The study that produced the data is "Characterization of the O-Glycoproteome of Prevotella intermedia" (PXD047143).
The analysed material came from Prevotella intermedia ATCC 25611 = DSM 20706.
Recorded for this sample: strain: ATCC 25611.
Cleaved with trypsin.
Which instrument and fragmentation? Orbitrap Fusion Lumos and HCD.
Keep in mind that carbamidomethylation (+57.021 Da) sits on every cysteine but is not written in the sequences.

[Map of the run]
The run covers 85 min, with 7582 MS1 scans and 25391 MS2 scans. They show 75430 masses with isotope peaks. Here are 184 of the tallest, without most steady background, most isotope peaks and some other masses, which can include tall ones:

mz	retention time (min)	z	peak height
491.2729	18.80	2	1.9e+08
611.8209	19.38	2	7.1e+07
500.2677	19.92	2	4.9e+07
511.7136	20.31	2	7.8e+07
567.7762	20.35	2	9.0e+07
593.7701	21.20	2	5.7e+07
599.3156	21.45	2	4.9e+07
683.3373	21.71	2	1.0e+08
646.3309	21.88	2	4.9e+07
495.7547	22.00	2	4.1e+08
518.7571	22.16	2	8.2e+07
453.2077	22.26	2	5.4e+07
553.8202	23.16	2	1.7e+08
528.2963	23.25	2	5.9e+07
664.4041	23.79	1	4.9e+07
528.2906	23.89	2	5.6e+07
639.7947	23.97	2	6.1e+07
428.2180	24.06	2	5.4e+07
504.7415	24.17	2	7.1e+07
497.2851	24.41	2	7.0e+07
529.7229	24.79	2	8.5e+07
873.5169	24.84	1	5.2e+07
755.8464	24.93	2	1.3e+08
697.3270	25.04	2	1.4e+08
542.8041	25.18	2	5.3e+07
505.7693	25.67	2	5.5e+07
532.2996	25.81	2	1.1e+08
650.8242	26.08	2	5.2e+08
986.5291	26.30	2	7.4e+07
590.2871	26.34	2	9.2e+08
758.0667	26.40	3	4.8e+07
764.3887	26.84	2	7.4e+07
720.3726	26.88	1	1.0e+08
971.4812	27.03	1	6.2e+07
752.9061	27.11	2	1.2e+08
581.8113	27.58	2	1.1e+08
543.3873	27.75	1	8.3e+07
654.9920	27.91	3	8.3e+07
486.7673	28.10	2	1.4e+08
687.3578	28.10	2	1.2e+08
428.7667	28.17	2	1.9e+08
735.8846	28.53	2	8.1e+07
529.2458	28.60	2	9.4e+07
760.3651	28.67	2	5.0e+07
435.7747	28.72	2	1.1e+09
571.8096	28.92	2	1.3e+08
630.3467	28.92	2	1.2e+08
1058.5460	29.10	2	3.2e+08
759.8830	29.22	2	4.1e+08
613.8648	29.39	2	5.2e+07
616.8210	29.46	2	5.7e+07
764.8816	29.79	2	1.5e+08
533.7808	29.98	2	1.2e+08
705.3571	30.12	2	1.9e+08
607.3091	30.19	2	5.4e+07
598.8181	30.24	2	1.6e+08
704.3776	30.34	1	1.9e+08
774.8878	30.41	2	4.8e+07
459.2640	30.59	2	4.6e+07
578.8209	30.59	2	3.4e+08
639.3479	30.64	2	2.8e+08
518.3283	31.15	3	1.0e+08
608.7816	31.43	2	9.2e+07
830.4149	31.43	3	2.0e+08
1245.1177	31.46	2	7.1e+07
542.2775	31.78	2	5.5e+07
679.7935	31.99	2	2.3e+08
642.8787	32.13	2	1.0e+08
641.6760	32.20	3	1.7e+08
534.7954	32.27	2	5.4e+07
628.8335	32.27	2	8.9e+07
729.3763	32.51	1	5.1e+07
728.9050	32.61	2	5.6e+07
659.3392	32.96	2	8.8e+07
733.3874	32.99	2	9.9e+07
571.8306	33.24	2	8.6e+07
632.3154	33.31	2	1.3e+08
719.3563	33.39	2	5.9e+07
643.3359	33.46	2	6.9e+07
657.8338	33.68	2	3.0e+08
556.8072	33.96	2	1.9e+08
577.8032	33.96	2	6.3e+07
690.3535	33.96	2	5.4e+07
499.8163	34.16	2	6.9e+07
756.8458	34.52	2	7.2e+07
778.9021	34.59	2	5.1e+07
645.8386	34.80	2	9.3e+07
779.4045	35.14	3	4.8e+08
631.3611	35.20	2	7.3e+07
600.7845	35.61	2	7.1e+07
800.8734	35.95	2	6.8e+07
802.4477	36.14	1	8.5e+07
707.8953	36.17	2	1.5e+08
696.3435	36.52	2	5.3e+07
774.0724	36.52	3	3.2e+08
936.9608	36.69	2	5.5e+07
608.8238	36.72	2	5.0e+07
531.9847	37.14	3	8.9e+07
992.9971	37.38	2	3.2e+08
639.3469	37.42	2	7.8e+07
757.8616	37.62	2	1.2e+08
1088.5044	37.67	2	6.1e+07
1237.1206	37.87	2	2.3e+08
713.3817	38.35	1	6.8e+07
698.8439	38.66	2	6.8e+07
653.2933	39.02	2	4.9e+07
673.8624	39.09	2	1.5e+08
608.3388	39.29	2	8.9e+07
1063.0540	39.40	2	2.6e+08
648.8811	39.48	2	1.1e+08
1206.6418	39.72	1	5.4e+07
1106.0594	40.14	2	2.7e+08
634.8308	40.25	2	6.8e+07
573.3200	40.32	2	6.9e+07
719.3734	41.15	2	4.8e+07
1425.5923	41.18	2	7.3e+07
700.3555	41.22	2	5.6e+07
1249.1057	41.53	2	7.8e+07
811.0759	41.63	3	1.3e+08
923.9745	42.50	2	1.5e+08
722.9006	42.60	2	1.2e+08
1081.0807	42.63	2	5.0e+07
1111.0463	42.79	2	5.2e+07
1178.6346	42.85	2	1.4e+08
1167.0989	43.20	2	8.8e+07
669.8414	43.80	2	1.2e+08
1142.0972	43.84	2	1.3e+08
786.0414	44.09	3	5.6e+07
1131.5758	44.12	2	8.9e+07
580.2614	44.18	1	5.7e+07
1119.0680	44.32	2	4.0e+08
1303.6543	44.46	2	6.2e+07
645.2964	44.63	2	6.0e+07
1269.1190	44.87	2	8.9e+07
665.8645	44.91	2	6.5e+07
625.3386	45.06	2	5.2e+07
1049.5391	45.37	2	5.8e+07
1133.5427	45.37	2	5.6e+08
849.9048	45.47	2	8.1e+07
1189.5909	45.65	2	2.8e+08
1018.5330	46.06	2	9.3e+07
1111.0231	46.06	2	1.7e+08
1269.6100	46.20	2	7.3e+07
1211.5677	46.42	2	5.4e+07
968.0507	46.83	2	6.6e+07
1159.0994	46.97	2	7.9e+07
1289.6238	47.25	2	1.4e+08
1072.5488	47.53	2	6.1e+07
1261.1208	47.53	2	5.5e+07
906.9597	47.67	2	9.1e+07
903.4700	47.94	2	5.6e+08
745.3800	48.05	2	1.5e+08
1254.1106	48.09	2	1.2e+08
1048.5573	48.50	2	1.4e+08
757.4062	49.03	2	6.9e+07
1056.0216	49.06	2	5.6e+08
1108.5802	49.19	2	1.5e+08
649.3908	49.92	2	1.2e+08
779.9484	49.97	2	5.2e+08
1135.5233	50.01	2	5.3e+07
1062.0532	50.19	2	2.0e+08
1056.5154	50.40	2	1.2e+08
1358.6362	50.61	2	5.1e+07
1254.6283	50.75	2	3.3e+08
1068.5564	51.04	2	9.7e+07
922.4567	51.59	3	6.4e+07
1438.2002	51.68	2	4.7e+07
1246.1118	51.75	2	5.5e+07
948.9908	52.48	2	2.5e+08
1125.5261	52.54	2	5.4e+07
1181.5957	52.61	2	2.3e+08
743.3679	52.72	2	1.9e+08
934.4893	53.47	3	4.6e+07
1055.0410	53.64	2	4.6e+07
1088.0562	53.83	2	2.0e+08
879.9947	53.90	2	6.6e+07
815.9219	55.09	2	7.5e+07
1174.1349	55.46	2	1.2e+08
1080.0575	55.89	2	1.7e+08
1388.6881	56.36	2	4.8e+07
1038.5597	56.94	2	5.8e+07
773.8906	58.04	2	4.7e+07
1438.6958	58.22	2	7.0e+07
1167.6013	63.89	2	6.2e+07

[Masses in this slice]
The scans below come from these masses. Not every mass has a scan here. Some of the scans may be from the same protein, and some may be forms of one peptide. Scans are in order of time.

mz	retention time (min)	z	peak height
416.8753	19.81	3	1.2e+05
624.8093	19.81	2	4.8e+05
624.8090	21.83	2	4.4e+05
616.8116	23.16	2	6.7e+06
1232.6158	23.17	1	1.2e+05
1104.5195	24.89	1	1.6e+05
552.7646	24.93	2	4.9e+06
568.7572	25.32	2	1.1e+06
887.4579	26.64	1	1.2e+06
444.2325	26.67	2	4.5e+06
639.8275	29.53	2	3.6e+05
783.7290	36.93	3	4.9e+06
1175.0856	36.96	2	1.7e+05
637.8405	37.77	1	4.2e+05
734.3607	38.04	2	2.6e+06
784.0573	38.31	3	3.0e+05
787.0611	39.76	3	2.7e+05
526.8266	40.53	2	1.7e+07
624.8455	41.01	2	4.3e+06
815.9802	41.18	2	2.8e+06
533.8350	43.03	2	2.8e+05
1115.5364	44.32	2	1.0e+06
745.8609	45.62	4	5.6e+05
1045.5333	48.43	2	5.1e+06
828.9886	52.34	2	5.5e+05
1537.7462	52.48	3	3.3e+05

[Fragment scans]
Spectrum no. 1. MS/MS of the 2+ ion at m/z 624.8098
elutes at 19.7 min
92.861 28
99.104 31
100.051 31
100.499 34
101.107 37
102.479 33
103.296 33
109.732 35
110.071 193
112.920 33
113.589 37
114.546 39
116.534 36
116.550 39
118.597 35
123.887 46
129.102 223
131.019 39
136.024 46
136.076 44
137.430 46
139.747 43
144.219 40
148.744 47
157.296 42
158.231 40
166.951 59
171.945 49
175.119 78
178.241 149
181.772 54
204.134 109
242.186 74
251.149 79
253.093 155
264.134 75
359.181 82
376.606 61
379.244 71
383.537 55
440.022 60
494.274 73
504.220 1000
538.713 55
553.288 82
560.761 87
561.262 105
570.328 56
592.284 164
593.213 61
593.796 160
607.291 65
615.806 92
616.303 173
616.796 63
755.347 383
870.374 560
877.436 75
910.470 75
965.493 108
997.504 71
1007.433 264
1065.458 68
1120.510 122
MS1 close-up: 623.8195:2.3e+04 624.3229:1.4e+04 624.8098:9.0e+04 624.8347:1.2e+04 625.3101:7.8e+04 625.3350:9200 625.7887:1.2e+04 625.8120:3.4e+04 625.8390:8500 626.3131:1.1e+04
Labelled peaks:
  175.119 y1
  592.284 y5
  755.347 y6
  870.374 y7
  1007.433 y8
  504.220 y8^2+
  1120.510 y9
  560.761 y9^2+
  242.186 b2
  379.244 b3
  494.274 b4
  359.181 y2-H2O
  101.107 a1
  615.806 precursor-H2O^2+
  251.149 int LH
  253.093 int HD
  110.071 imm. H
  136.076 imm. Y
  561.262 y9^2+ M+1
Sequences that fit:
  KLHDYGASW[Oxidation]R (confidence 70%)
From: DUF1599 domain-containing protein (CLI71_05480, A0A0H5B5M1), if the peptide is right

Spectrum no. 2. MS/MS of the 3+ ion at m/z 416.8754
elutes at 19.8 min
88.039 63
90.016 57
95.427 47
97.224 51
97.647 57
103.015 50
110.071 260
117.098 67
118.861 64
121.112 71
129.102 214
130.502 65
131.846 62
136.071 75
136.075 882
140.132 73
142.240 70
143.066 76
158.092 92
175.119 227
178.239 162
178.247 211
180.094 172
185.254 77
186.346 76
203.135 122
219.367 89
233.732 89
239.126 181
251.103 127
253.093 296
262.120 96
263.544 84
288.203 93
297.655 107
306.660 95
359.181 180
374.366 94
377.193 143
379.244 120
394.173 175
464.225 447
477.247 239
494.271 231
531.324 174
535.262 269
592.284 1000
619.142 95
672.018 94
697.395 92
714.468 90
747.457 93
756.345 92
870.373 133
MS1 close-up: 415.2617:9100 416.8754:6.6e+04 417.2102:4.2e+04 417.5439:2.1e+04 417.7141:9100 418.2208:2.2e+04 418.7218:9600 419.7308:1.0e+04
Labelled peaks:
  175.119 y1
  377.193 y2
  464.225 y3
  535.262 y4
  592.284 y5
  870.373 y7
  379.244 b3
  494.271 b4
  158.092 y1-NH3
  359.181 y2-H2O
  477.247 b4-NH3
  239.126 b4-NH3^2+
  253.093 int HD
  88.039 imm. D
  110.071 imm. H
  136.075 imm. Y
Sequences that fit:
  KLHDYGASW[Oxidation]R (confidence 90%)
From: DUF1599 domain-containing protein (CLI71_05480, A0A0H5B5M1)

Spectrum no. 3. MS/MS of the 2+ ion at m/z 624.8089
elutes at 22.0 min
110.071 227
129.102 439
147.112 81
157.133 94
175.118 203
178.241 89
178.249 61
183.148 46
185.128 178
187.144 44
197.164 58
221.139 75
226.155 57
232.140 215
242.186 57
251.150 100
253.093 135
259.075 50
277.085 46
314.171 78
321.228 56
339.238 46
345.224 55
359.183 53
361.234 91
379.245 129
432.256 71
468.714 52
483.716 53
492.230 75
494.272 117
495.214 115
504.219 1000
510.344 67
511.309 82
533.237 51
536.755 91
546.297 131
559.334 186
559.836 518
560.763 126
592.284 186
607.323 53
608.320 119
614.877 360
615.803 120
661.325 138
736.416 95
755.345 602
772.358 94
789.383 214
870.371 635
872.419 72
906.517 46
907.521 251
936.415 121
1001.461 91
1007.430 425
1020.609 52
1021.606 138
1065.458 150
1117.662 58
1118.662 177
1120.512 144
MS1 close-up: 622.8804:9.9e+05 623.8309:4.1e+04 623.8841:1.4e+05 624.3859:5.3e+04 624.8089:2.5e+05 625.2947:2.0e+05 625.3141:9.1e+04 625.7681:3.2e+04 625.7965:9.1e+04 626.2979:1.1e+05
Same neutral mass as scan 2, at another charge, but 2 min later. The peaks in common include scan 2's b3, b4, y1, y5 and y7.
Labelled peaks:
  175.118 y1
  592.284 y5
  755.345 y6
  870.371 y7
  1007.430 y8
  504.219 y8^2+
  1120.512 y9
  560.763 y9^2+
  242.186 b2
  379.245 b3
  494.272 b4
  872.419 b8
  359.183 y2-H2O
  495.214 y8-H2O^2+
  361.234 b3-H2O
  615.803 precursor-H2O^2+
  251.150 int LH
  253.093 int HD
  110.071 imm. H
Sequences that fit:
  KLHDYGASW[Oxidation]R (confidence 90%)
From: DUF1599 domain-containing protein (CLI71_05480, A0A0H5B5M1)

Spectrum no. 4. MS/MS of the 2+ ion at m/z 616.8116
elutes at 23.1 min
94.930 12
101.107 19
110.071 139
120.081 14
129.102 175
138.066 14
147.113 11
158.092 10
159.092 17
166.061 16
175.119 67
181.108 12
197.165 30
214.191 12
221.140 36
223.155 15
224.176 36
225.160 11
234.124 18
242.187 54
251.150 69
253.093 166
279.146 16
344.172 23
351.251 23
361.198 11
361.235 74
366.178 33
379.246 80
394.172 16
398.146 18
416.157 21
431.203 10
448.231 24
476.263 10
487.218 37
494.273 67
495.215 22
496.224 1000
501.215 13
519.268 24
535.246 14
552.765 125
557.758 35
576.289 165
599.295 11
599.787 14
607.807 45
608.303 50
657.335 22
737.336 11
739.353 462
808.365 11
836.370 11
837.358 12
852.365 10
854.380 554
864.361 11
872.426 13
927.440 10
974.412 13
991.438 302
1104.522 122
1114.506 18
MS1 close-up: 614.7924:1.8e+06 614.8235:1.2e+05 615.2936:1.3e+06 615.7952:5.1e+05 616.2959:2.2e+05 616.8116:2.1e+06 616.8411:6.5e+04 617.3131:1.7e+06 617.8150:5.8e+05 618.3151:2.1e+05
Against scan 3, this peptide measures about 15.99 Da lighter. Recurring here: scan 3's b2, b3, b4, b8 and y1. Shifted by that mass, divided by the ion's charge: that scan's y5 to 576.289, y6 to 739.353, y7 to 854.380, y8 to 991.438, y8^2+ to 496.224.
Labelled peaks:
  175.119 y1
  361.198 y2
  448.231 y3
  519.268 y4
  576.289 y5
  739.353 y6
  854.380 y7
  991.438 y8
  496.224 y8^2+
  1104.522 y9
  552.765 y9^2+
  242.187 b2
  379.246 b3
  494.273 b4
  657.335 b5
  872.426 b8
  158.092 y1-NH3
  344.172 y2-NH3
  431.203 y3-NH3
  836.370 y7-H2O
  837.358 y7-NH3
  974.412 y8-NH3
  487.218 y8-H2O^2+
  224.176 b2-H2O
  225.160 b2-NH3
  361.235 b3-H2O
  476.263 b4-H2O
  101.107 a1
  214.191 a2
  351.251 a3
  607.807 precursor-H2O^2+
  608.303 precursor-NH3^2+
  223.155 int LH-CO
  251.150 int LH
  253.093 int HD
  366.178 int LHD
  416.157 int HDY
  110.071 imm. H
  159.092 imm. W
Sequences that fit:
  KLHDYGASWR (confidence 99%)
From: DUF1599 domain-containing protein (CLI71_05480, A0A0H5B5M1)

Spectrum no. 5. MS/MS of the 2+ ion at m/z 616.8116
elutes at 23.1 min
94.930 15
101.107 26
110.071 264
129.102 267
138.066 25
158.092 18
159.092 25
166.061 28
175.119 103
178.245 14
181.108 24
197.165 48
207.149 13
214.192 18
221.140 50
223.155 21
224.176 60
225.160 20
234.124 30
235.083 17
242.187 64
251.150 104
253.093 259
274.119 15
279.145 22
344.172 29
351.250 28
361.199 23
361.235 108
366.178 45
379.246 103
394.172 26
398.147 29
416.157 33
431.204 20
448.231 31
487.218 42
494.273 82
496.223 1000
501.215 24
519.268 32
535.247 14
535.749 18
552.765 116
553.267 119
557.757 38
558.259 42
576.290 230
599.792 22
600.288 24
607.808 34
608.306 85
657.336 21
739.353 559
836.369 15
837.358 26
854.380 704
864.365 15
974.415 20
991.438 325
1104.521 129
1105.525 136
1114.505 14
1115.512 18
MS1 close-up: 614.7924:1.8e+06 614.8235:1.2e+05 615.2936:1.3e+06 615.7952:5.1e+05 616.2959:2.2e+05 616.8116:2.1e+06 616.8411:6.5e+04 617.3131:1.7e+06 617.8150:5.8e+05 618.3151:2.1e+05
Same precursor as scan 4 and at about the same time. The peaks in common include scan 4's y4, y5, y6, y7, y8, y8^2+, y9 and y9^2+.
Labelled peaks:
  175.119 y1
  361.199 y2
  448.231 y3
  519.268 y4
  576.290 y5
  739.353 y6
  854.380 y7
  991.438 y8
  496.223 y8^2+
  1104.521 y9
  552.765 y9^2+
  242.187 b2
  379.246 b3
  494.273 b4
  657.336 b5
  158.092 y1-NH3
  344.172 y2-NH3
  431.204 y3-NH3
  836.369 y7-H2O
  837.358 y7-NH3
  974.415 y8-NH3
  487.218 y8-H2O^2+
  224.176 b2-H2O
  225.160 b2-NH3
  361.235 b3-H2O
  101.107 a1
  214.192 a2
  351.250 a3
  607.808 precursor-H2O^2+
  223.155 int LH-CO
  251.150 int LH
  253.093 int HD
  274.119 int SW
  366.178 int LHD
  416.157 int HDY
  110.071 imm. H
  159.092 imm. W
  553.267 y9^2+ M+1
  1105.525 y9 M+1
Sequences that fit:
  KLHDYGASWR (confidence 99%)
From: DUF1599 domain-containing protein (CLI71_05480, A0A0H5B5M1)

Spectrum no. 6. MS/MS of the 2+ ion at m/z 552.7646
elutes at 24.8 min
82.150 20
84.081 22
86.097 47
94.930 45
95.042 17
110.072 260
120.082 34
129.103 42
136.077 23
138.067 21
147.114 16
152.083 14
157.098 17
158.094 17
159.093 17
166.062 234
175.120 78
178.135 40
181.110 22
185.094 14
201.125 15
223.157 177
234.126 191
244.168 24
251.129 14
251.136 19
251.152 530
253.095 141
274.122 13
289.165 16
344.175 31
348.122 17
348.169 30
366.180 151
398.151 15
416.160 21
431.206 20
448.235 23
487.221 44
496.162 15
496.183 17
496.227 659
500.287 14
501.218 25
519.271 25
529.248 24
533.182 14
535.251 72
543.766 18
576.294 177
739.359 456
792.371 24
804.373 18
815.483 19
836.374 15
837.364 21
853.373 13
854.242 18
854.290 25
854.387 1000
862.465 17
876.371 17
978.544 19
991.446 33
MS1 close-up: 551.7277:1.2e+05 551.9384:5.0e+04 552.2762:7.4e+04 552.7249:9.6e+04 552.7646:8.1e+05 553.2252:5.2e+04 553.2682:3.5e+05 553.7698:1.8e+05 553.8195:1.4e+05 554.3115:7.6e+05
Against scan 4, this peptide measures about 128.09 Da lighter. Shared peaks include scan 4's y1, y3, y4, y5, y6, y7, y8 and y8^2+. Moved by the same mass: that scan's b3 to 251.152 (b2 here), b4 to 366.180 (b3 here), b5 to 529.248 (b4 here).
Labelled peaks:
  175.120 y1
  448.235 y3
  519.271 y4
  576.294 y5
  739.359 y6
  854.387 y7
  991.446 y8
  496.227 y8^2+
  251.152 b2
  366.180 b3
  529.248 b4
  158.094 y1-NH3
  344.175 y2-NH3
  431.206 y3-NH3
  251.136 y4-H2O^2+
  836.374 y7-H2O
  837.364 y7-NH3
  487.221 y8-H2O^2+
  348.169 b3-H2O
  223.157 a2
  543.766 precursor-H2O^2+
  253.095 int HD
  274.122 int SW
  416.160 int HDY
  86.097 imm. L/I
  110.072 imm. H
  136.077 imm. Y
  159.093 imm. W
Sequences that fit:
  LHDYGASWR (confidence 99%)
From: DUF1599 domain-containing protein (CLI71_05480, A0A0H5B5M1)

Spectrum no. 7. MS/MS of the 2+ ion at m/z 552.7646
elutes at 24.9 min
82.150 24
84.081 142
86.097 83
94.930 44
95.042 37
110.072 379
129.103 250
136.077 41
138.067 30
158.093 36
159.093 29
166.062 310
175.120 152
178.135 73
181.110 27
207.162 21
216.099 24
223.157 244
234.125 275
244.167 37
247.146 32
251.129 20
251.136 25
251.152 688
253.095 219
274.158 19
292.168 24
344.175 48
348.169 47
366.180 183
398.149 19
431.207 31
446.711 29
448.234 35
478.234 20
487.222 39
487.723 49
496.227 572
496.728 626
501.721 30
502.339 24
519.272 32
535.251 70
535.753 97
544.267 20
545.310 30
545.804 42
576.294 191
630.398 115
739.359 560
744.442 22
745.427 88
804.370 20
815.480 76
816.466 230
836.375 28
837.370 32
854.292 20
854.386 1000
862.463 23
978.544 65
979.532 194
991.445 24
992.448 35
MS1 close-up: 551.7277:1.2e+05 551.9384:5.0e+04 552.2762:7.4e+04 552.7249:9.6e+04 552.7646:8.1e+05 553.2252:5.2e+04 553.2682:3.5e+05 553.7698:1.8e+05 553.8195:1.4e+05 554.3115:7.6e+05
The same precursor as scan 6 and at about the same time. Shared peaks include scan 6's y1, y3, y4, y5, y6, y7, y8 and y8^2+.
Labelled peaks:
  175.120 y1
  448.234 y3
  519.272 y4
  576.294 y5
  739.359 y6
  854.386 y7
  991.445 y8
  496.227 y8^2+
  251.152 b2
  366.180 b3
  158.093 y1-NH3
  344.175 y2-NH3
  431.207 y3-NH3
  251.136 y4-H2O^2+
  836.375 y7-H2O
  487.222 y8-H2O^2+
  348.169 b3-H2O
  223.157 a2
  216.099 int GAS
  253.095 int HD
  86.097 imm. L/I
  110.072 imm. H
  136.077 imm. Y
  159.093 imm. W
  496.728 y8^2+ M+1
Sequences that fit:
  LHDYGASWR (confidence 99%)
From: DUF1599 domain-containing protein (CLI71_05480, A0A0H5B5M1)

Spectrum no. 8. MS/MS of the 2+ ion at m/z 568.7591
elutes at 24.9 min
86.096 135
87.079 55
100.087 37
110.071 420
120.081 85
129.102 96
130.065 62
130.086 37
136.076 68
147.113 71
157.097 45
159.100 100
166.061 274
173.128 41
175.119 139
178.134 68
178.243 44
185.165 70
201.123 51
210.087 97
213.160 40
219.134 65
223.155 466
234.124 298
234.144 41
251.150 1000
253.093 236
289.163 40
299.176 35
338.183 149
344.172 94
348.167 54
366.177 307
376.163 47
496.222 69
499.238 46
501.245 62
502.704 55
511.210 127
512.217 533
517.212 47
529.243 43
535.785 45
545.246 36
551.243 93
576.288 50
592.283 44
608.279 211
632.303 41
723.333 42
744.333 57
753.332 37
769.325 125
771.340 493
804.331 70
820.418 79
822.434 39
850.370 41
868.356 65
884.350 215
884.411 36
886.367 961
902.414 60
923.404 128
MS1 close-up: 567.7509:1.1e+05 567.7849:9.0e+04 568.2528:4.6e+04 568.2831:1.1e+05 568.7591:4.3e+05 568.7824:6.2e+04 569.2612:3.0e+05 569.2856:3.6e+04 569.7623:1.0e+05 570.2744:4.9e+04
Against scan 6, the neutral mass is about 31.99 Da heavier. Shared peaks include that scan's b2, b3, b4 and y1. Moved by the same mass, divided by the ion's charge: that scan's y5 to 608.279, y6 to 771.340, y7 to 886.367, y8^2+ to 512.217.
Labelled peaks:
  175.119 y1
  608.279 y5
  771.340 y6
  886.367 y7
  512.217 y8^2+
  251.150 b2
  366.177 b3
  529.243 b4
  744.333 b7
  376.163 y2-NH3
  753.332 y6-H2O
  868.356 y7-H2O
  348.167 b3-H2O
  223.155 a2
  338.183 a3
  501.245 a4
  253.093 int HD
  86.096 imm. L/I
  110.071 imm. H
  136.076 imm. Y
Sequences that fit:
  LHDYGASW[Dioxidation]R (confidence 90%)
From: DUF1599 domain-containing protein (CLI71_05480, A0A0H5B5M1)

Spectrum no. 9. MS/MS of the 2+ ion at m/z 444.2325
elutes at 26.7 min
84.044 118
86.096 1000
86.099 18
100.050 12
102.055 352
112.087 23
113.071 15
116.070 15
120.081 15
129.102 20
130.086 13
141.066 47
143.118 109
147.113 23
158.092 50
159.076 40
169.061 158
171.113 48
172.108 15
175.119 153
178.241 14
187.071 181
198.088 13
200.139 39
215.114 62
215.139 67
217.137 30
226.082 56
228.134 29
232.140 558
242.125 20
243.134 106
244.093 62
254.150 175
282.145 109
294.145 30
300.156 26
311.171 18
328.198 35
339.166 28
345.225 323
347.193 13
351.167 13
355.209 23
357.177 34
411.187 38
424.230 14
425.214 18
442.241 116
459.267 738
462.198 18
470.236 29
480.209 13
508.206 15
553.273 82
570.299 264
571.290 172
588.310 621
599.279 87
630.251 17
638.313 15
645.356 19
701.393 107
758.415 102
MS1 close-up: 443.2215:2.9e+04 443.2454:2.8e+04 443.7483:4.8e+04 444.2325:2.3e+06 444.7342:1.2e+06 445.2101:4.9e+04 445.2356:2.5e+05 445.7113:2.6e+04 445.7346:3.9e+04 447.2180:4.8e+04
Labelled peaks:
  175.119 y1
  232.140 y2
  345.225 y3
  459.267 y4
  588.310 y5
  701.393 y6
  758.415 y7
  187.071 b2
  300.156 b3
  158.092 y1-NH3
  215.114 y2-NH3
  328.198 y3-NH3
  442.241 y4-NH3
  570.299 y5-H2O
  169.061 b2-H2O
  282.145 b3-H2O
  411.187 b4-H2O
  638.313 b6-H2O
  102.055 a1
  159.076 a2
  143.118 int GL-CO
  171.113 int GL
  200.139 int NL-CO
  215.139 int LE-CO
  226.082 int EN-H2O
  228.134 int NL
  243.134 int LE
  244.093 int EN
  339.166 int LEN-H2O
  357.177 int LEN
  84.044 imm. E-H2O
  86.096 imm. L/I
  112.087 imm. R-NH3
Sequences that fit:
  EGLENLGR (confidence 99%)
From: Sialate O-acetylesterase domain-containing protein (D2S45_02190, A0A3R8HQR4)

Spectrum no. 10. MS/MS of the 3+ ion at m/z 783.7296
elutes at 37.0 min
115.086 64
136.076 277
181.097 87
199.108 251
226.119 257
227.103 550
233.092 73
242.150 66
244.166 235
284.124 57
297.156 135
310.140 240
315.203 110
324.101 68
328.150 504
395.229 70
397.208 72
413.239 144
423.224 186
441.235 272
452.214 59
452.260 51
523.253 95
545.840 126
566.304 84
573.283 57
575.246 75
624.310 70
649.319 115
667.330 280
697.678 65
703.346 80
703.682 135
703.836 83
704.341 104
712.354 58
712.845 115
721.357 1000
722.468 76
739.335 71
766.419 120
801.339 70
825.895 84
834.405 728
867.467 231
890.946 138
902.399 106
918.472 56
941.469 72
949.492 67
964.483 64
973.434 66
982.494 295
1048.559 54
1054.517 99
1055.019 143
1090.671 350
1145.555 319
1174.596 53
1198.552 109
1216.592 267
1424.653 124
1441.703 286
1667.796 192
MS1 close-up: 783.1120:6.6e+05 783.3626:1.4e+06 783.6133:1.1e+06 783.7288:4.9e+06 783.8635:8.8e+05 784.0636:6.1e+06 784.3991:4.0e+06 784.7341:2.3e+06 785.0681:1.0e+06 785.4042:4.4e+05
Labelled peaks:
  244.166 y2
  315.203 y3
  452.260 y4
  566.304 y5
  766.419 y7
  867.467 y8
  982.494 y9
  1145.555 y10
  573.283 y10^2+
  1216.592 y11
  1441.703 y13
  721.357 y13^2+
  1667.796 y15
  834.405 y15^2+
  890.946 y16^2+
  941.469 y17^2+
  1054.517 y19^2+
  703.346 y19^3+
  242.150 b3
  964.483 y9-H2O
  712.354 y13-H2O^2+
  712.845 y13-NH3^2+
  825.895 y15-NH3^2+
  199.108 int PE-CO
  226.119 int PQ
  227.103 int PE
  297.156 int PQA
  310.140 int PET-H2O
  328.150 int PET
  397.208 int GIPE
  441.235 int IPET
  452.214 int PEPQ
  523.253 int PEPQA
  575.246 int PQAYD
  667.330 int PETLPE
  136.076 imm. Y
  703.682 y19^3+ M+1
  1055.019 y19^2+ M+1
Sequences that fit:
  AGIPETLPEPQAYDTSINHAPK (confidence 99%)
From: Urocanate hydratase (hutU, A0A2G9IFT7)

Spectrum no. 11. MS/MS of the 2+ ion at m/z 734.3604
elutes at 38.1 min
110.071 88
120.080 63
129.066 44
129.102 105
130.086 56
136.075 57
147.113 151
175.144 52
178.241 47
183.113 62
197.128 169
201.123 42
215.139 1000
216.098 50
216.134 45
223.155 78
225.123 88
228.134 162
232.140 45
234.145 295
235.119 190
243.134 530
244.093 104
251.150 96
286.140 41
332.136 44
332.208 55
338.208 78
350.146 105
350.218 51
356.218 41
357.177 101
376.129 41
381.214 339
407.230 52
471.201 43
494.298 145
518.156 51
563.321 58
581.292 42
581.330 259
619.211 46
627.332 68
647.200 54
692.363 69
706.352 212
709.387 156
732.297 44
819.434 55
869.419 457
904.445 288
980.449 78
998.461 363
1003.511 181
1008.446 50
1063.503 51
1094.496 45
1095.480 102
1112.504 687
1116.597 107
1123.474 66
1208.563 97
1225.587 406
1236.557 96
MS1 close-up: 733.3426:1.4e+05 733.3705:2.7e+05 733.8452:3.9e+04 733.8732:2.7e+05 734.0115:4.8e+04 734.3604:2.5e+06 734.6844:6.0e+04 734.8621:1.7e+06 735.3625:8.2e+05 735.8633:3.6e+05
Labelled peaks:
  147.113 y1
  234.145 y2
  381.214 y3
  494.298 y4
  581.330 y5
  709.387 y6
  869.419 y7
  998.461 y8
  1112.504 y9
  1225.587 y10
  243.134 b2
  356.218 b3
  129.102 y1-H2O
  130.086 y1-NH3
  216.134 y2-H2O
  563.321 y5-H2O
  692.363 y6-NH3
  980.449 y8-H2O
  1094.496 y9-H2O
  1095.480 y9-NH3
  1208.563 y10-NH3
  225.123 b2-H2O
  338.208 b3-H2O
  581.292 b5-H2O
  215.139 a2
  183.113 int SL-H2O
  201.123 int SL
  216.098 int QS
  228.134 int LN
  244.093 int NE
  357.177 int LNE
  376.129 int CQS
  120.080 imm. F
Sequences that fit:
  EILNECQSLFSK (confidence 99%)
From: DUF1599 domain-containing protein (CLI71_05480, A0A0H5B5M1)

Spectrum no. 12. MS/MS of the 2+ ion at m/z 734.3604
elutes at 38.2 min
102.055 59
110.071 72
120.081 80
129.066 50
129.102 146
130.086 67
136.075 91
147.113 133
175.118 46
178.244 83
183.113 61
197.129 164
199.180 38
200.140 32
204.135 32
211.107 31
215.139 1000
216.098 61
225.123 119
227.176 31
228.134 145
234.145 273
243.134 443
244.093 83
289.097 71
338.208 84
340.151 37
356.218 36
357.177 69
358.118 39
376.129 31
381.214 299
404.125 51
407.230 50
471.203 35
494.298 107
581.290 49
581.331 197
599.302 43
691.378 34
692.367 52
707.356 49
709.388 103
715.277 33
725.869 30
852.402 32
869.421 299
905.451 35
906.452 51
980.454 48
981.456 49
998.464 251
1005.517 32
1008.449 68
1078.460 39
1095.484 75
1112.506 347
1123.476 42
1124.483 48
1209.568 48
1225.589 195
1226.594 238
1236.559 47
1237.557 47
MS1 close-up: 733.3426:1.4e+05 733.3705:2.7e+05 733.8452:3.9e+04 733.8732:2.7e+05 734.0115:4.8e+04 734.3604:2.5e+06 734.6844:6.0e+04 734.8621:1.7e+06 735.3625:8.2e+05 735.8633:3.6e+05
Same precursor as scan 11 and at about the same time. Shared peaks include that scan's y3, y4, y5, y6, y7, y8, y9 and y10.
Labelled peaks:
  147.113 y1
  234.145 y2
  381.214 y3
  494.298 y4
  581.331 y5
  709.388 y6
  869.421 y7
  998.464 y8
  1112.506 y9
  1225.589 y10
  243.134 b2
  356.218 b3
  599.302 b5
  129.102 y1-H2O
  130.086 y1-NH3
  691.378 y6-H2O
  692.367 y6-NH3
  980.454 y8-H2O
  1095.484 y9-NH3
  225.123 b2-H2O
  338.208 b3-H2O
  581.290 b5-H2O
  102.055 a1
  215.139 a2
  199.180 int IL-CO
  200.140 int LN-CO
  216.098 int QS
  227.176 int IL
  228.134 int LN
  244.093 int NE
  289.097 int CQ
  357.177 int LNE
  358.118 int CQS-H2O
  376.129 int CQS
  404.125 int NEC
  120.081 imm. F
  981.456 y8-H2O M+1
  1226.594 y10 M+1
Sequences that fit:
  EILNECQSLFSK (confidence 99%)
From: DUF1599 domain-containing protein (CLI71_05480, A0A0H5B5M1)

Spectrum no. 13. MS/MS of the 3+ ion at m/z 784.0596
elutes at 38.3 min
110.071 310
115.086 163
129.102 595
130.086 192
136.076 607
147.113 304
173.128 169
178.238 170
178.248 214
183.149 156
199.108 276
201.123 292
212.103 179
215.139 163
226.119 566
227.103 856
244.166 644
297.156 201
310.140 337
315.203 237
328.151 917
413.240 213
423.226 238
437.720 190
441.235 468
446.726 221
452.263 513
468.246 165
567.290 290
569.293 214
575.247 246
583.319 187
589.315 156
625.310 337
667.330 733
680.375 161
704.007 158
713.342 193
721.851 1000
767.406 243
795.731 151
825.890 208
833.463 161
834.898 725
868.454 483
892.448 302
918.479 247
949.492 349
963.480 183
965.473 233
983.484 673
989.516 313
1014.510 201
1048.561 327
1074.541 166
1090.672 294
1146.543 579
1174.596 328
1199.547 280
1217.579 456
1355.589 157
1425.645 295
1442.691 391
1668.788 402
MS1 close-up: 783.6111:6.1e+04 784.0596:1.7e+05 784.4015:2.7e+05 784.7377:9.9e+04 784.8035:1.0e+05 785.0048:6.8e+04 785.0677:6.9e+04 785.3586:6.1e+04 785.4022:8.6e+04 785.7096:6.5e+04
Against scan 10, the neutral mass is about 0.99 Da heavier. Shared peaks include that scan's y2, y3 and y4. Moved by the same mass: that scan's y5 to 567.290, y7 to 767.406, y8 to 868.454, y9 to 983.484, y10 to 1146.543.
Labelled peaks:
  147.113 y1
  244.166 y2
  315.203 y3
  452.263 y4
  567.290 y5
  680.375 y6
  767.406 y7
  868.454 y8
  983.484 y9
  1146.543 y10
  1217.579 y11
  1442.691 y13
  721.851 y13^2+
  1668.788 y15
  834.898 y15^2+
  468.246 b5
  569.293 b6
  129.102 y1-H2O
  130.086 y1-NH3
  965.473 y9-H2O
  713.342 y13-NH3^2+
  825.890 y15-H2O^2+
  173.128 int SI-CO
  199.108 int PE-CO
  201.123 int SI
  215.139 int TL
  226.119 int PQ
  227.103 int PE
  297.156 int PQA
  310.140 int PET-H2O
  328.151 int PET
  441.235 int IPET
  575.247 int PQAYD
  667.330 int PETLPE
  110.071 imm. H
  136.076 imm. Y
Sequences that fit:
  AGIPETLPEPQAYDTSIN[Deamidated]HAPK (confidence 98%)
From: Urocanate hydratase (hutU, A0A2G9IFT7)

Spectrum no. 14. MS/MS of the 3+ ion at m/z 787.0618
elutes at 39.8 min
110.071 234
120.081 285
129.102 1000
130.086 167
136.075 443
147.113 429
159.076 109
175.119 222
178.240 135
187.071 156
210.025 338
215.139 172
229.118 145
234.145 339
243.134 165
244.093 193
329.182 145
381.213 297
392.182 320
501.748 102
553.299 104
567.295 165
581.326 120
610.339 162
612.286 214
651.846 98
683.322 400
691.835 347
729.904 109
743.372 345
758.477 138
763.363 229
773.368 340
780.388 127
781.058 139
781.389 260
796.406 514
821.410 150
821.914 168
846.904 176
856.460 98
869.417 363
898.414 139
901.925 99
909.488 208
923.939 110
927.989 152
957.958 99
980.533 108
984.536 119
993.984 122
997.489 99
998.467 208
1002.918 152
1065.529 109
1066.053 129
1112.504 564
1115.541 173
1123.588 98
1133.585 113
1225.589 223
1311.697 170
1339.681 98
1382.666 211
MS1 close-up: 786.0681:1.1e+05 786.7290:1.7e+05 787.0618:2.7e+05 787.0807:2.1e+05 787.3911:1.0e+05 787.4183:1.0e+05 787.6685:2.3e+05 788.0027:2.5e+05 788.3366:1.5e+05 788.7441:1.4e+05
Labelled peaks:
  147.113 y1
  234.145 y2
  381.213 y3
  581.326 y5
  869.417 y7
  998.467 y8
  1112.504 y9
  1225.589 y10
  1115.541 y18^2+
  763.363 b6
  1133.585 b9
  567.295 b9^2+
  129.102 y1-H2O
  130.086 y1-NH3
  501.748 b8-H2O^2+
  923.939 b15-H2O^2+
  781.058 precursor-NH3^3+
  329.182 int QSL
  120.081 imm. F
  781.389 precursor-NH3^3+ M+1
Sequences that fit:
  KTEQEFKEILNECQSLFSK with an M+1 precursor (confidence 99%)
From: DUF1599 domain-containing protein (CLI71_05480, A0A0H5B5M1)

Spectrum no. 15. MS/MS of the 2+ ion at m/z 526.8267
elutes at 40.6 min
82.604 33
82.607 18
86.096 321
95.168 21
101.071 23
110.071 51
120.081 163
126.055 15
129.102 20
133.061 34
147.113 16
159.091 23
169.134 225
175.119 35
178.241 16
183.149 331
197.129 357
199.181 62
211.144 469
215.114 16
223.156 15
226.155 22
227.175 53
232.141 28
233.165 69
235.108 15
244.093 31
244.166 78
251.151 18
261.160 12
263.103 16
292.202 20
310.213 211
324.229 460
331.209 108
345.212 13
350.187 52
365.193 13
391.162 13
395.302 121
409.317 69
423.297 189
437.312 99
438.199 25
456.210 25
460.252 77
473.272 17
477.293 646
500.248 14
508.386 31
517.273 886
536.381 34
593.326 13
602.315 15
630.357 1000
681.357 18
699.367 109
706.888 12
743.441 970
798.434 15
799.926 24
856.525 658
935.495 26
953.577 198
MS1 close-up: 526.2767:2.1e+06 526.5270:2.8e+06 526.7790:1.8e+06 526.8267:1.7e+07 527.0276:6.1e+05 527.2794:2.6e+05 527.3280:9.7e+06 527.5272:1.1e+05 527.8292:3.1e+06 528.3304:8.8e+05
Labelled peaks:
  175.119 y1
  232.141 y2
  331.209 y3
  460.252 y4
  517.273 y5
  630.357 y6
  743.441 y7
  856.525 y8
  953.577 y9
  477.293 y9^2+
  197.129 b2
  310.213 b3
  423.297 b4
  536.381 b5
  215.114 y2-NH3
  500.248 y5-NH3
  292.202 b3-H2O
  169.134 a2
  395.302 a4
  508.386 a5
  183.149 int PL-CO
  199.181 int LL-CO
  211.144 int PL
  227.175 int LL
  324.229 int PLL
  437.312 int PLLI
  86.096 imm. L/I
Sequences that fit:
  VPLLIGEVGR (confidence 99%)
From: Sialate O-acetylesterase domain-containing protein (D2S45_02190, A0A3R8HQR4)
Further peaks fit a co-eluting peptide: IFDQWNIHIHVPEGATPK, 4+, precursor 526.28. Ions: y1 147.113, y2 244.166, b2 261.160, y3 345.212, y5 473.272, y6 602.315, y7 699.367, y8 798.434, y9 935.495

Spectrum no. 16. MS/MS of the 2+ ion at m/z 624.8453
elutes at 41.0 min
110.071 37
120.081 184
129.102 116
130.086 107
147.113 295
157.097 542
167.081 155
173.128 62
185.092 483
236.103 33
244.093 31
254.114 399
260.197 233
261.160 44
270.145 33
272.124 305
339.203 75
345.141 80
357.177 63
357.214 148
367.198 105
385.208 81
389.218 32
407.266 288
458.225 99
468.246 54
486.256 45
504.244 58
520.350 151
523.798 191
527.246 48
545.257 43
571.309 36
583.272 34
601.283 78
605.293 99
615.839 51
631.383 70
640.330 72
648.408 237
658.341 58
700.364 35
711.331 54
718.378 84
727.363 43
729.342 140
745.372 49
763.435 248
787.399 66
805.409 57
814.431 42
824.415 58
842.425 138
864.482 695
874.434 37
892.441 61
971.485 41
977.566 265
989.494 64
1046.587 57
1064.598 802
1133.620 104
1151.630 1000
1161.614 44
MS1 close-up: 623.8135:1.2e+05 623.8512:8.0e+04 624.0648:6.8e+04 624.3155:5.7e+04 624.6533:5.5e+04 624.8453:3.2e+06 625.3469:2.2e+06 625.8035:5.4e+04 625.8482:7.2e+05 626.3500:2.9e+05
Labelled peaks:
  147.113 y1
  260.197 y2
  407.266 y3
  520.350 y4
  648.408 y5
  763.435 y6
  864.482 y7
  977.566 y8
  1064.598 y9
  1151.630 y10
  185.092 b2
  272.124 b3
  385.208 b4
  486.256 b5
  601.283 b6
  729.342 b7
  842.425 b8
  989.494 b9
  129.102 y1-H2O
  130.086 y1-NH3
  631.383 y5-NH3
  1046.587 y9-H2O
  523.798 y9-H2O^2+
  1133.620 y10-H2O
  167.081 b2-H2O
  254.114 b3-H2O
  367.198 b4-H2O
  468.246 b5-H2O
  583.272 b6-H2O
  711.331 b7-H2O
  824.415 b8-H2O
  971.485 b9-H2O
  157.097 a2
  357.214 a4
  814.431 a8
  615.839 precursor-H2O^2+
  244.093 int DQ
  261.160 int LF
  345.141 int TDQ
  357.177 int DQL
  389.218 int QLF
  458.225 int LTDQ
  504.244 int DQLF
  120.081 imm. F
Sequences that fit:
  PSSLTDQLFIK (confidence 99%)
From: DUF1599 domain-containing protein (CLI71_05480, A0A0H5B5M1)

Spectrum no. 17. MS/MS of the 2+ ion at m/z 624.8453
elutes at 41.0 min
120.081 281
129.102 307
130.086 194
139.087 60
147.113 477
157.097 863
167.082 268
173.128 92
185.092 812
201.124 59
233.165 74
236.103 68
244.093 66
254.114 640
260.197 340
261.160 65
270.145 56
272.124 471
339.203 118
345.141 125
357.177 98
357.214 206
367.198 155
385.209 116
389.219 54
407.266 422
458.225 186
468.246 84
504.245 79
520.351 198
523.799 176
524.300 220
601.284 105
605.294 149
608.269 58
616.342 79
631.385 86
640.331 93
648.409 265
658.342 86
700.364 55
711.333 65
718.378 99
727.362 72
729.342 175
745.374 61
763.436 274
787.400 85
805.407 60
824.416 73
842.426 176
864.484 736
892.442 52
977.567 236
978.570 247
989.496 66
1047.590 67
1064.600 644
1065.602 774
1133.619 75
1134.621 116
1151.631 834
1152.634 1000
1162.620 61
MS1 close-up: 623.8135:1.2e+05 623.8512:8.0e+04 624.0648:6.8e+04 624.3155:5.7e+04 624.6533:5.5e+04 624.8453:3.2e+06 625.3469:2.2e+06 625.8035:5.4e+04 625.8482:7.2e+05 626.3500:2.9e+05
Same precursor as scan 16 and at about the same time. Shared peaks include scan 16's y3, y4, y5, y6, y7, y8, y9 and y10.
Labelled peaks:
  147.113 y1
  260.197 y2
  407.266 y3
  520.351 y4
  648.409 y5
  763.436 y6
  864.484 y7
  977.567 y8
  1064.600 y9
  1151.631 y10
  185.092 b2
  272.124 b3
  385.209 b4
  601.284 b6
  729.342 b7
  842.426 b8
  989.496 b9
  129.102 y1-H2O
  130.086 y1-NH3
  631.385 y5-NH3
  523.799 y9-H2O^2+
  1133.619 y10-H2O
  167.082 b2-H2O
  254.114 b3-H2O
  367.198 b4-H2O
  468.246 b5-H2O
  711.333 b7-H2O
  824.416 b8-H2O
  157.097 a2
  357.214 a4
  173.128 int SL-CO
  201.124 int SL
  233.165 int LF-CO
  244.093 int DQ
  261.160 int LF
  345.141 int TDQ
  357.177 int DQL
  389.219 int QLF
  458.225 int LTDQ
  504.245 int DQLF
  120.081 imm. F
  524.300 y9-H2O^2+ M+1
  978.570 y8 M+1
  1065.602 y9 M+1
  1152.634 y10 M+1
Sequences that fit:
  PSSLTDQLFIK (confidence 99%)
From: DUF1599 domain-containing protein (CLI71_05480, A0A0H5B5M1)

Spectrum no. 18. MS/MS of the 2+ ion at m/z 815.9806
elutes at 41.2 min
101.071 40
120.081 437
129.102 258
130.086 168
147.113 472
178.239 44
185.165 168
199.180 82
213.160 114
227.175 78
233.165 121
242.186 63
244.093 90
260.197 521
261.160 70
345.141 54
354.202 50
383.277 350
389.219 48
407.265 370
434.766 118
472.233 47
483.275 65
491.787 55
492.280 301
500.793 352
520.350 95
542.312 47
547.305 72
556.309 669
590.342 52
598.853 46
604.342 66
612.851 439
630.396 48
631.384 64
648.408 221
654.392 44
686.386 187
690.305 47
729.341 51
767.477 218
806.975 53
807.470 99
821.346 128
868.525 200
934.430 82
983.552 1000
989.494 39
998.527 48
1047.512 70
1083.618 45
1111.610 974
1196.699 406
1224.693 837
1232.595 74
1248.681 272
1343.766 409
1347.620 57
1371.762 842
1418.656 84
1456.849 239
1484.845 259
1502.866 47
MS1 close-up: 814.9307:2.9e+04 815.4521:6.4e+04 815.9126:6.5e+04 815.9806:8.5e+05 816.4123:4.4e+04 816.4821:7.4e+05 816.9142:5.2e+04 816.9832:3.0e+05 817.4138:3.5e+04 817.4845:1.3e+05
Compared with scan 16, this peptide measures about 382.27 Da heavier. Shared peaks include that scan's y1, y2, y3, y4 and y5. Moved by the same mass: that scan's b3 to 654.392 (b6 here), b4 to 767.477 (b7 here), b5 to 868.525 (b8 here), b6 to 983.552 (b9 here), b7 to 1111.610 (b10 here).
Labelled peaks:
  147.113 y1
  260.197 y2
  407.265 y3
  520.350 y4
  648.408 y5
  1248.681 y11
  227.175 b2
  383.277 b3
  654.392 b6
  767.477 b7
  868.525 b8
  434.766 b8^2+
  983.552 b9
  492.280 b9^2+
  1111.610 b10
  556.309 b10^2+
  1224.693 b11
  612.851 b11^2+
  1371.762 b12
  686.386 b12^2+
  1484.845 b13
  129.102 y1-H2O
  130.086 y1-NH3
  242.186 y2-H2O
  631.384 y5-NH3
  483.275 b9-H2O^2+
  547.305 b10-H2O^2+
  604.342 b11-NH3^2+
  199.180 a2
  1083.618 a10
  1196.699 a11
  1343.766 a12
  1456.849 a13
  806.975 precursor-H2O^2+
  807.470 precursor-NH3^2+
  233.165 int LF-CO
  244.093 int DQ
  261.160 int LF
  345.141 int TDQ
  389.219 int QLF
  101.071 imm. Q
  120.081 imm. F
Sequences that fit:
  ILRPSSLTDQLFIK (confidence 99%)
From: DUF1599 domain-containing protein (CLI71_05480, A0A0H5B5M1)

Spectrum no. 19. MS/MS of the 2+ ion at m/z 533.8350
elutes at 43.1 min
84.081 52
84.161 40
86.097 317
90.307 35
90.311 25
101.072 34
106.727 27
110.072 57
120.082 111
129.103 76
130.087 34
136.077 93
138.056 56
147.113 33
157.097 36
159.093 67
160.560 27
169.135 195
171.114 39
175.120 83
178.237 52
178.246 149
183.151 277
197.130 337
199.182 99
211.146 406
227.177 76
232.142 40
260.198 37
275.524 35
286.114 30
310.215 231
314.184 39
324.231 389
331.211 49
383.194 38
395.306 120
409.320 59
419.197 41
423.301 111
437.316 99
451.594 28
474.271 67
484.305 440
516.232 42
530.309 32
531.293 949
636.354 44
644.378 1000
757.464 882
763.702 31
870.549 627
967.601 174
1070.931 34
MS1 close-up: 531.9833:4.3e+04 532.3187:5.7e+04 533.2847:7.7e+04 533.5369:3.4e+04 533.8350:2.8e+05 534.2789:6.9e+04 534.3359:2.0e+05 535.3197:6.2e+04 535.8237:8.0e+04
Against scan 15, the neutral mass is about 14.02 Da heavier. The peaks in common include that scan's b2, b3, b4, y1, y2 and y3. Moved by the same mass: scan 15's y4 to 474.271, y5 to 531.293, y6 to 644.378, y7 to 757.464, y8 to 870.549.
Labelled peaks:
  175.120 y1
  232.142 y2
  331.211 y3
  474.271 y4
  531.293 y5
  644.378 y6
  757.464 y7
  870.549 y8
  967.601 y9
  484.305 y9^2+
  197.130 b2
  310.215 b3
  423.301 b4
  314.184 y3-NH3
  169.135 a2
  395.306 a4
  129.103 int VG-CO
  157.097 int VG
  171.114 int IG
  183.151 int PL-CO
  199.182 int LL-CO
  211.146 int PL
  227.177 int LL
  324.231 int PLL
  437.316 int PLLI
  86.097 imm. L/I
Sequences that fit:
  VPLLIGE[Methyl]VGR (confidence 90%)
From: Sialate O-acetylesterase domain-containing protein (D2S45_02190, A0A3R8HQR4)

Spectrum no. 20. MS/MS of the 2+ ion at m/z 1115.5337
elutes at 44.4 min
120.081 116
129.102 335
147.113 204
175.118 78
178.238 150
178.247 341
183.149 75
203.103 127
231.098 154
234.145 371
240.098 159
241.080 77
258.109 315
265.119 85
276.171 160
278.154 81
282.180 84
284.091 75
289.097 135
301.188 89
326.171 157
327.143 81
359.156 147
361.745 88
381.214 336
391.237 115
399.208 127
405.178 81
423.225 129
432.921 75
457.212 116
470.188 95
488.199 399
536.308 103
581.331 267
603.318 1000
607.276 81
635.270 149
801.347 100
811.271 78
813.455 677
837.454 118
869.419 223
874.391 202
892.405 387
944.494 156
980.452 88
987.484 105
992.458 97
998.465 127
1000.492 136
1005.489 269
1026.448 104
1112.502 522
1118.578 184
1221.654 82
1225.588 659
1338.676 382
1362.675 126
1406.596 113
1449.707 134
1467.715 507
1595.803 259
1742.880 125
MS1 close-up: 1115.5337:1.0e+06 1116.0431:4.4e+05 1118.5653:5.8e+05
Compared with scan 11, this peptide measures about 762.35 Da heavier. Shared peaks include scan 11's y1, y2, y3, y5, y7, y8, y9 and y10. Shifted by that mass: scan 11's b2 to 1005.489 (b8 here), b3 to 1118.578 (b9 here).
Labelled peaks:
  147.113 y1
  234.145 y2
  381.214 y3
  581.331 y5
  869.419 y7
  998.465 y8
  1112.502 y9
  1225.588 y10
  1338.676 y11
  1467.715 y12
  1595.803 y13
  1742.880 y14
  1000.492 y16^2+
  231.098 b2
  359.156 b3
  488.199 b4
  635.270 b5
  892.405 b7
  1005.489 b8
  1118.578 b9
  129.102 y1-H2O
  980.452 y8-H2O
  1449.707 y12-H2O
  470.188 b4-H2O
  874.391 b7-H2O
  987.484 b8-H2O
  203.103 a2
  607.276 a5
  240.098 int EQ-H2O
  258.109 int EQ
  276.171 int FK
  289.097 int CQ
  405.178 int QEF
  120.081 imm. F
Sequences that fit:
  TEQEFKEILNECQSLFSK (confidence 99%)
From: DUF1599 domain-containing protein (CLI71_05480, A0A0H5B5M1)

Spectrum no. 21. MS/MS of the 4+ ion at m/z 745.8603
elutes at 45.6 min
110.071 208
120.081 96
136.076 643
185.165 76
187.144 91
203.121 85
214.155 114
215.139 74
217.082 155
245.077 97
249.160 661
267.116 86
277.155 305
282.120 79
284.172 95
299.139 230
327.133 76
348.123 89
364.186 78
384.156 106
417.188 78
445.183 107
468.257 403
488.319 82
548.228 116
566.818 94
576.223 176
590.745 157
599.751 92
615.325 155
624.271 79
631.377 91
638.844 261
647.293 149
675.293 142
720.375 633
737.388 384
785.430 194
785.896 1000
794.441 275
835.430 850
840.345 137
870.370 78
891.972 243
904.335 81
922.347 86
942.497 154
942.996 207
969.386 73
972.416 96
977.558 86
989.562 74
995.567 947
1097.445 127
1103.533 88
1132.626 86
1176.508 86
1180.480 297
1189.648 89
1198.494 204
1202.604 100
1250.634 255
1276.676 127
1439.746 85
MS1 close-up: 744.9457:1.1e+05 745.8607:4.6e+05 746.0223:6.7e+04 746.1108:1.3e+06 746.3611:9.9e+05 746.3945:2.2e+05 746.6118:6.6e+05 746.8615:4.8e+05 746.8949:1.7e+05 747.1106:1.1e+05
Labelled peaks:
  284.172 y2
  468.257 y4
  615.325 y5
  785.430 y7
  995.567 y9
  1132.626 y10
  566.818 y10^2+
  1189.648 y11
  1276.676 y12
  638.844 y12^2+
  1439.746 y13
  720.375 y13^2+
  785.896 y14^2+
  835.430 y15^2+
  891.972 y16^2+
  942.497 y17^2+
  277.155 b2
  364.186 b3
  624.271 b5
  840.345 b7
  969.386 b8
  1097.445 b9
  1198.494 b10
  977.558 y9-H2O
  1180.480 b10-H2O
  249.160 a2
  187.144 int TL-CO
  215.139 int TL
  217.082 int SE
  245.077 int DE
  282.120 int SGH
  348.123 int SEM
  445.183 int YSGH
  110.071 imm. H
  120.081 imm. F
  136.076 imm. Y
  942.996 y17^2+ M+1
Sequences that fit:
  YLSEMTDEQTLVMYSGHPLGLFPSHK (confidence 99%)
From: Urocanate hydratase (hutU, A0A2G9IFT7)

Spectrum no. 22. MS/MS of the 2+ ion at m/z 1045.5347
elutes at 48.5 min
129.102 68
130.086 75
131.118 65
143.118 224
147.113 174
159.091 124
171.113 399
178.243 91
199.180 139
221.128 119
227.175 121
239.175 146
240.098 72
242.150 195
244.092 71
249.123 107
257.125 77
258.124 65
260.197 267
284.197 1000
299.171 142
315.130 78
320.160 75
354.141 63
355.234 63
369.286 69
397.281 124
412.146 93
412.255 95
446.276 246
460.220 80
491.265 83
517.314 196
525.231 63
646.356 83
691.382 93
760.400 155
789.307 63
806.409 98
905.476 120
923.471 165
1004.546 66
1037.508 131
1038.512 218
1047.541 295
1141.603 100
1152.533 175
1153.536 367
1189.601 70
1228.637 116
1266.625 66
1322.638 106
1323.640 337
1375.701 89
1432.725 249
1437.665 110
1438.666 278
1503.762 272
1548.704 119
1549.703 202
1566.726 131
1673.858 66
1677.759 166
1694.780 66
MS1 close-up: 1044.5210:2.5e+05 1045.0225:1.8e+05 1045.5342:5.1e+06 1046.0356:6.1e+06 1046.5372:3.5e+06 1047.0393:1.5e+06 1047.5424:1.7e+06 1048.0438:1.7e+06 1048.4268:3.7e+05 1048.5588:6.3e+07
Labelled peaks:
  147.113 y1
  260.197 y2
  446.276 y3
  517.314 y4
  646.356 y5
  760.400 y6
  923.471 y7
  1037.508 y8
  1152.533 y9
  1322.638 y11
  1437.665 y12
  171.113 b2
  284.197 b3
  397.281 b4
  129.102 y1-H2O
  130.086 y1-NH3
  1548.704 y13-NH3
  143.118 a2
  369.286 a4
  199.180 int IL-CO
  227.175 int IL
  242.150 int LQ
  244.092 int QD
  257.125 int QQ
  258.124 int AW
  315.130 int NEA
  355.234 int LLQ
  159.091 imm. W
  1549.703 y13-NH3 M+1
Sequences that fit:
  GILLQQDGIDNYNEAWLK (confidence 99%)
From: Sialate O-acetylesterase domain-containing protein (D2S45_02190, A0A3R8HQR4)

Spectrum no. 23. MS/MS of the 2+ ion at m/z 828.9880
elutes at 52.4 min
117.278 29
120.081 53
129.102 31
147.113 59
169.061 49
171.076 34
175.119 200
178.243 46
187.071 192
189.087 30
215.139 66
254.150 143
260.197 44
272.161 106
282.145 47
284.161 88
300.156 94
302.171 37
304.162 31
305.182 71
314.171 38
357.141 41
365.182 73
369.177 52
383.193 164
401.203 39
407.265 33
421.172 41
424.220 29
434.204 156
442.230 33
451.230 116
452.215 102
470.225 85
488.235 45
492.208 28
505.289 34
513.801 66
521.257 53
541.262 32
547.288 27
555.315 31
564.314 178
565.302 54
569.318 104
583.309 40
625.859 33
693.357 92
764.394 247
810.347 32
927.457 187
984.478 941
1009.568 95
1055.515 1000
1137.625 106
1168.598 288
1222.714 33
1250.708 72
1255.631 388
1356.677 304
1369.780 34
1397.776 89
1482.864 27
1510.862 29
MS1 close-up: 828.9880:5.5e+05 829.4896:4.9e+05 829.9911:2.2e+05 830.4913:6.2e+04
Labelled peaks: no ion series assigned
Sequences that fit: no reliable match

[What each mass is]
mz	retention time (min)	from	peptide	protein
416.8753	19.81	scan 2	KLHDYGASW[Oxidation]R	DUF1599 domain-containing protein (A0A0H5B5M1)
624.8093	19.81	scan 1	KLHDYGASW[Oxidation]R (uncertain)	DUF1599 domain-containing protein (A0A0H5B5M1), if the peptide is right
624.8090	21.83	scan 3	KLHDYGASW[Oxidation]R	DUF1599 domain-containing protein (A0A0H5B5M1)
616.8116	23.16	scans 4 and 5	KLHDYGASWR	DUF1599 domain-containing protein (A0A0H5B5M1)
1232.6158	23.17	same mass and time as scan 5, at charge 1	KLHDYGASWR	DUF1599 domain-containing protein (A0A0H5B5M1)
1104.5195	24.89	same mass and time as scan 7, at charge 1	LHDYGASWR	DUF1599 domain-containing protein (A0A0H5B5M1)
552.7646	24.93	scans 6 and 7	LHDYGASWR	DUF1599 domain-containing protein (A0A0H5B5M1)
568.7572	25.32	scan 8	LHDYGASW[Dioxidation]R	DUF1599 domain-containing protein (A0A0H5B5M1)
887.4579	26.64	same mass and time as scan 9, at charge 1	EGLENLGR	Sialate O-acetylesterase domain-containing protein (A0A3R8HQR4)
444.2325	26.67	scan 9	EGLENLGR	Sialate O-acetylesterase domain-containing protein (A0A3R8HQR4)
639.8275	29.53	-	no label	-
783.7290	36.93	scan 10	AGIPETLPEPQAYDTSINHAPK	hutU
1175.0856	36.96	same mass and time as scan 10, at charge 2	AGIPETLPEPQAYDTSINHAPK	hutU
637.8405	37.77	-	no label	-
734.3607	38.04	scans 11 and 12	EILNECQSLFSK	DUF1599 domain-containing protein (A0A0H5B5M1)
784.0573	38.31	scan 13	AGIPETLPEPQAYDTSIN[Deamidated]HAPK	hutU
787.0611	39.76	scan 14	KTEQEFKEILNECQSLFSK with an M+1 precursor	DUF1599 domain-containing protein (A0A0H5B5M1)
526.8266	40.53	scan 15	VPLLIGEVGR	Sialate O-acetylesterase domain-containing protein (A0A3R8HQR4)
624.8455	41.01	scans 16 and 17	PSSLTDQLFIK	DUF1599 domain-containing protein (A0A0H5B5M1)
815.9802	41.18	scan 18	ILRPSSLTDQLFIK	DUF1599 domain-containing protein (A0A0H5B5M1)
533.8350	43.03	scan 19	VPLLIGE[Methyl]VGR	Sialate O-acetylesterase domain-containing protein (A0A3R8HQR4)
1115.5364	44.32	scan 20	TEQEFKEILNECQSLFSK	DUF1599 domain-containing protein (A0A0H5B5M1)
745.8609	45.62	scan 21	YLSEMTDEQTLVMYSGHPLGLFPSHK	hutU
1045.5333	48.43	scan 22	GILLQQDGIDNYNEAWLK	Sialate O-acetylesterase domain-containing protein (A0A3R8HQR4)
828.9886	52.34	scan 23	no label	-
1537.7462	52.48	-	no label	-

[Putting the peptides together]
- Scans 2, 3, 4, 5, 6, 7, 8, 11, 12, 14, 16, 17, 18 and 20: 7 peptides of DUF1599 domain-containing protein (CLI71_05480, A0A0H5B5M1). These scans cover residues 7-49 of its 183 residues. Scan 1 may belong here too.
- Scans 9, 15, 19 and 22: 3 peptides of Sialate O-acetylesterase domain-containing protein (D2S45_02190, A0A3R8HQR4). These scans cover residues 128-145, 165-174 and 218-225 of its 332 residues.
- Scans 10, 13 and 21: 2 peptides of Urocanate hydratase (hutU, A0A2G9IFT7). These scans cover residues 12-33 and 146-171 of its 665 residues.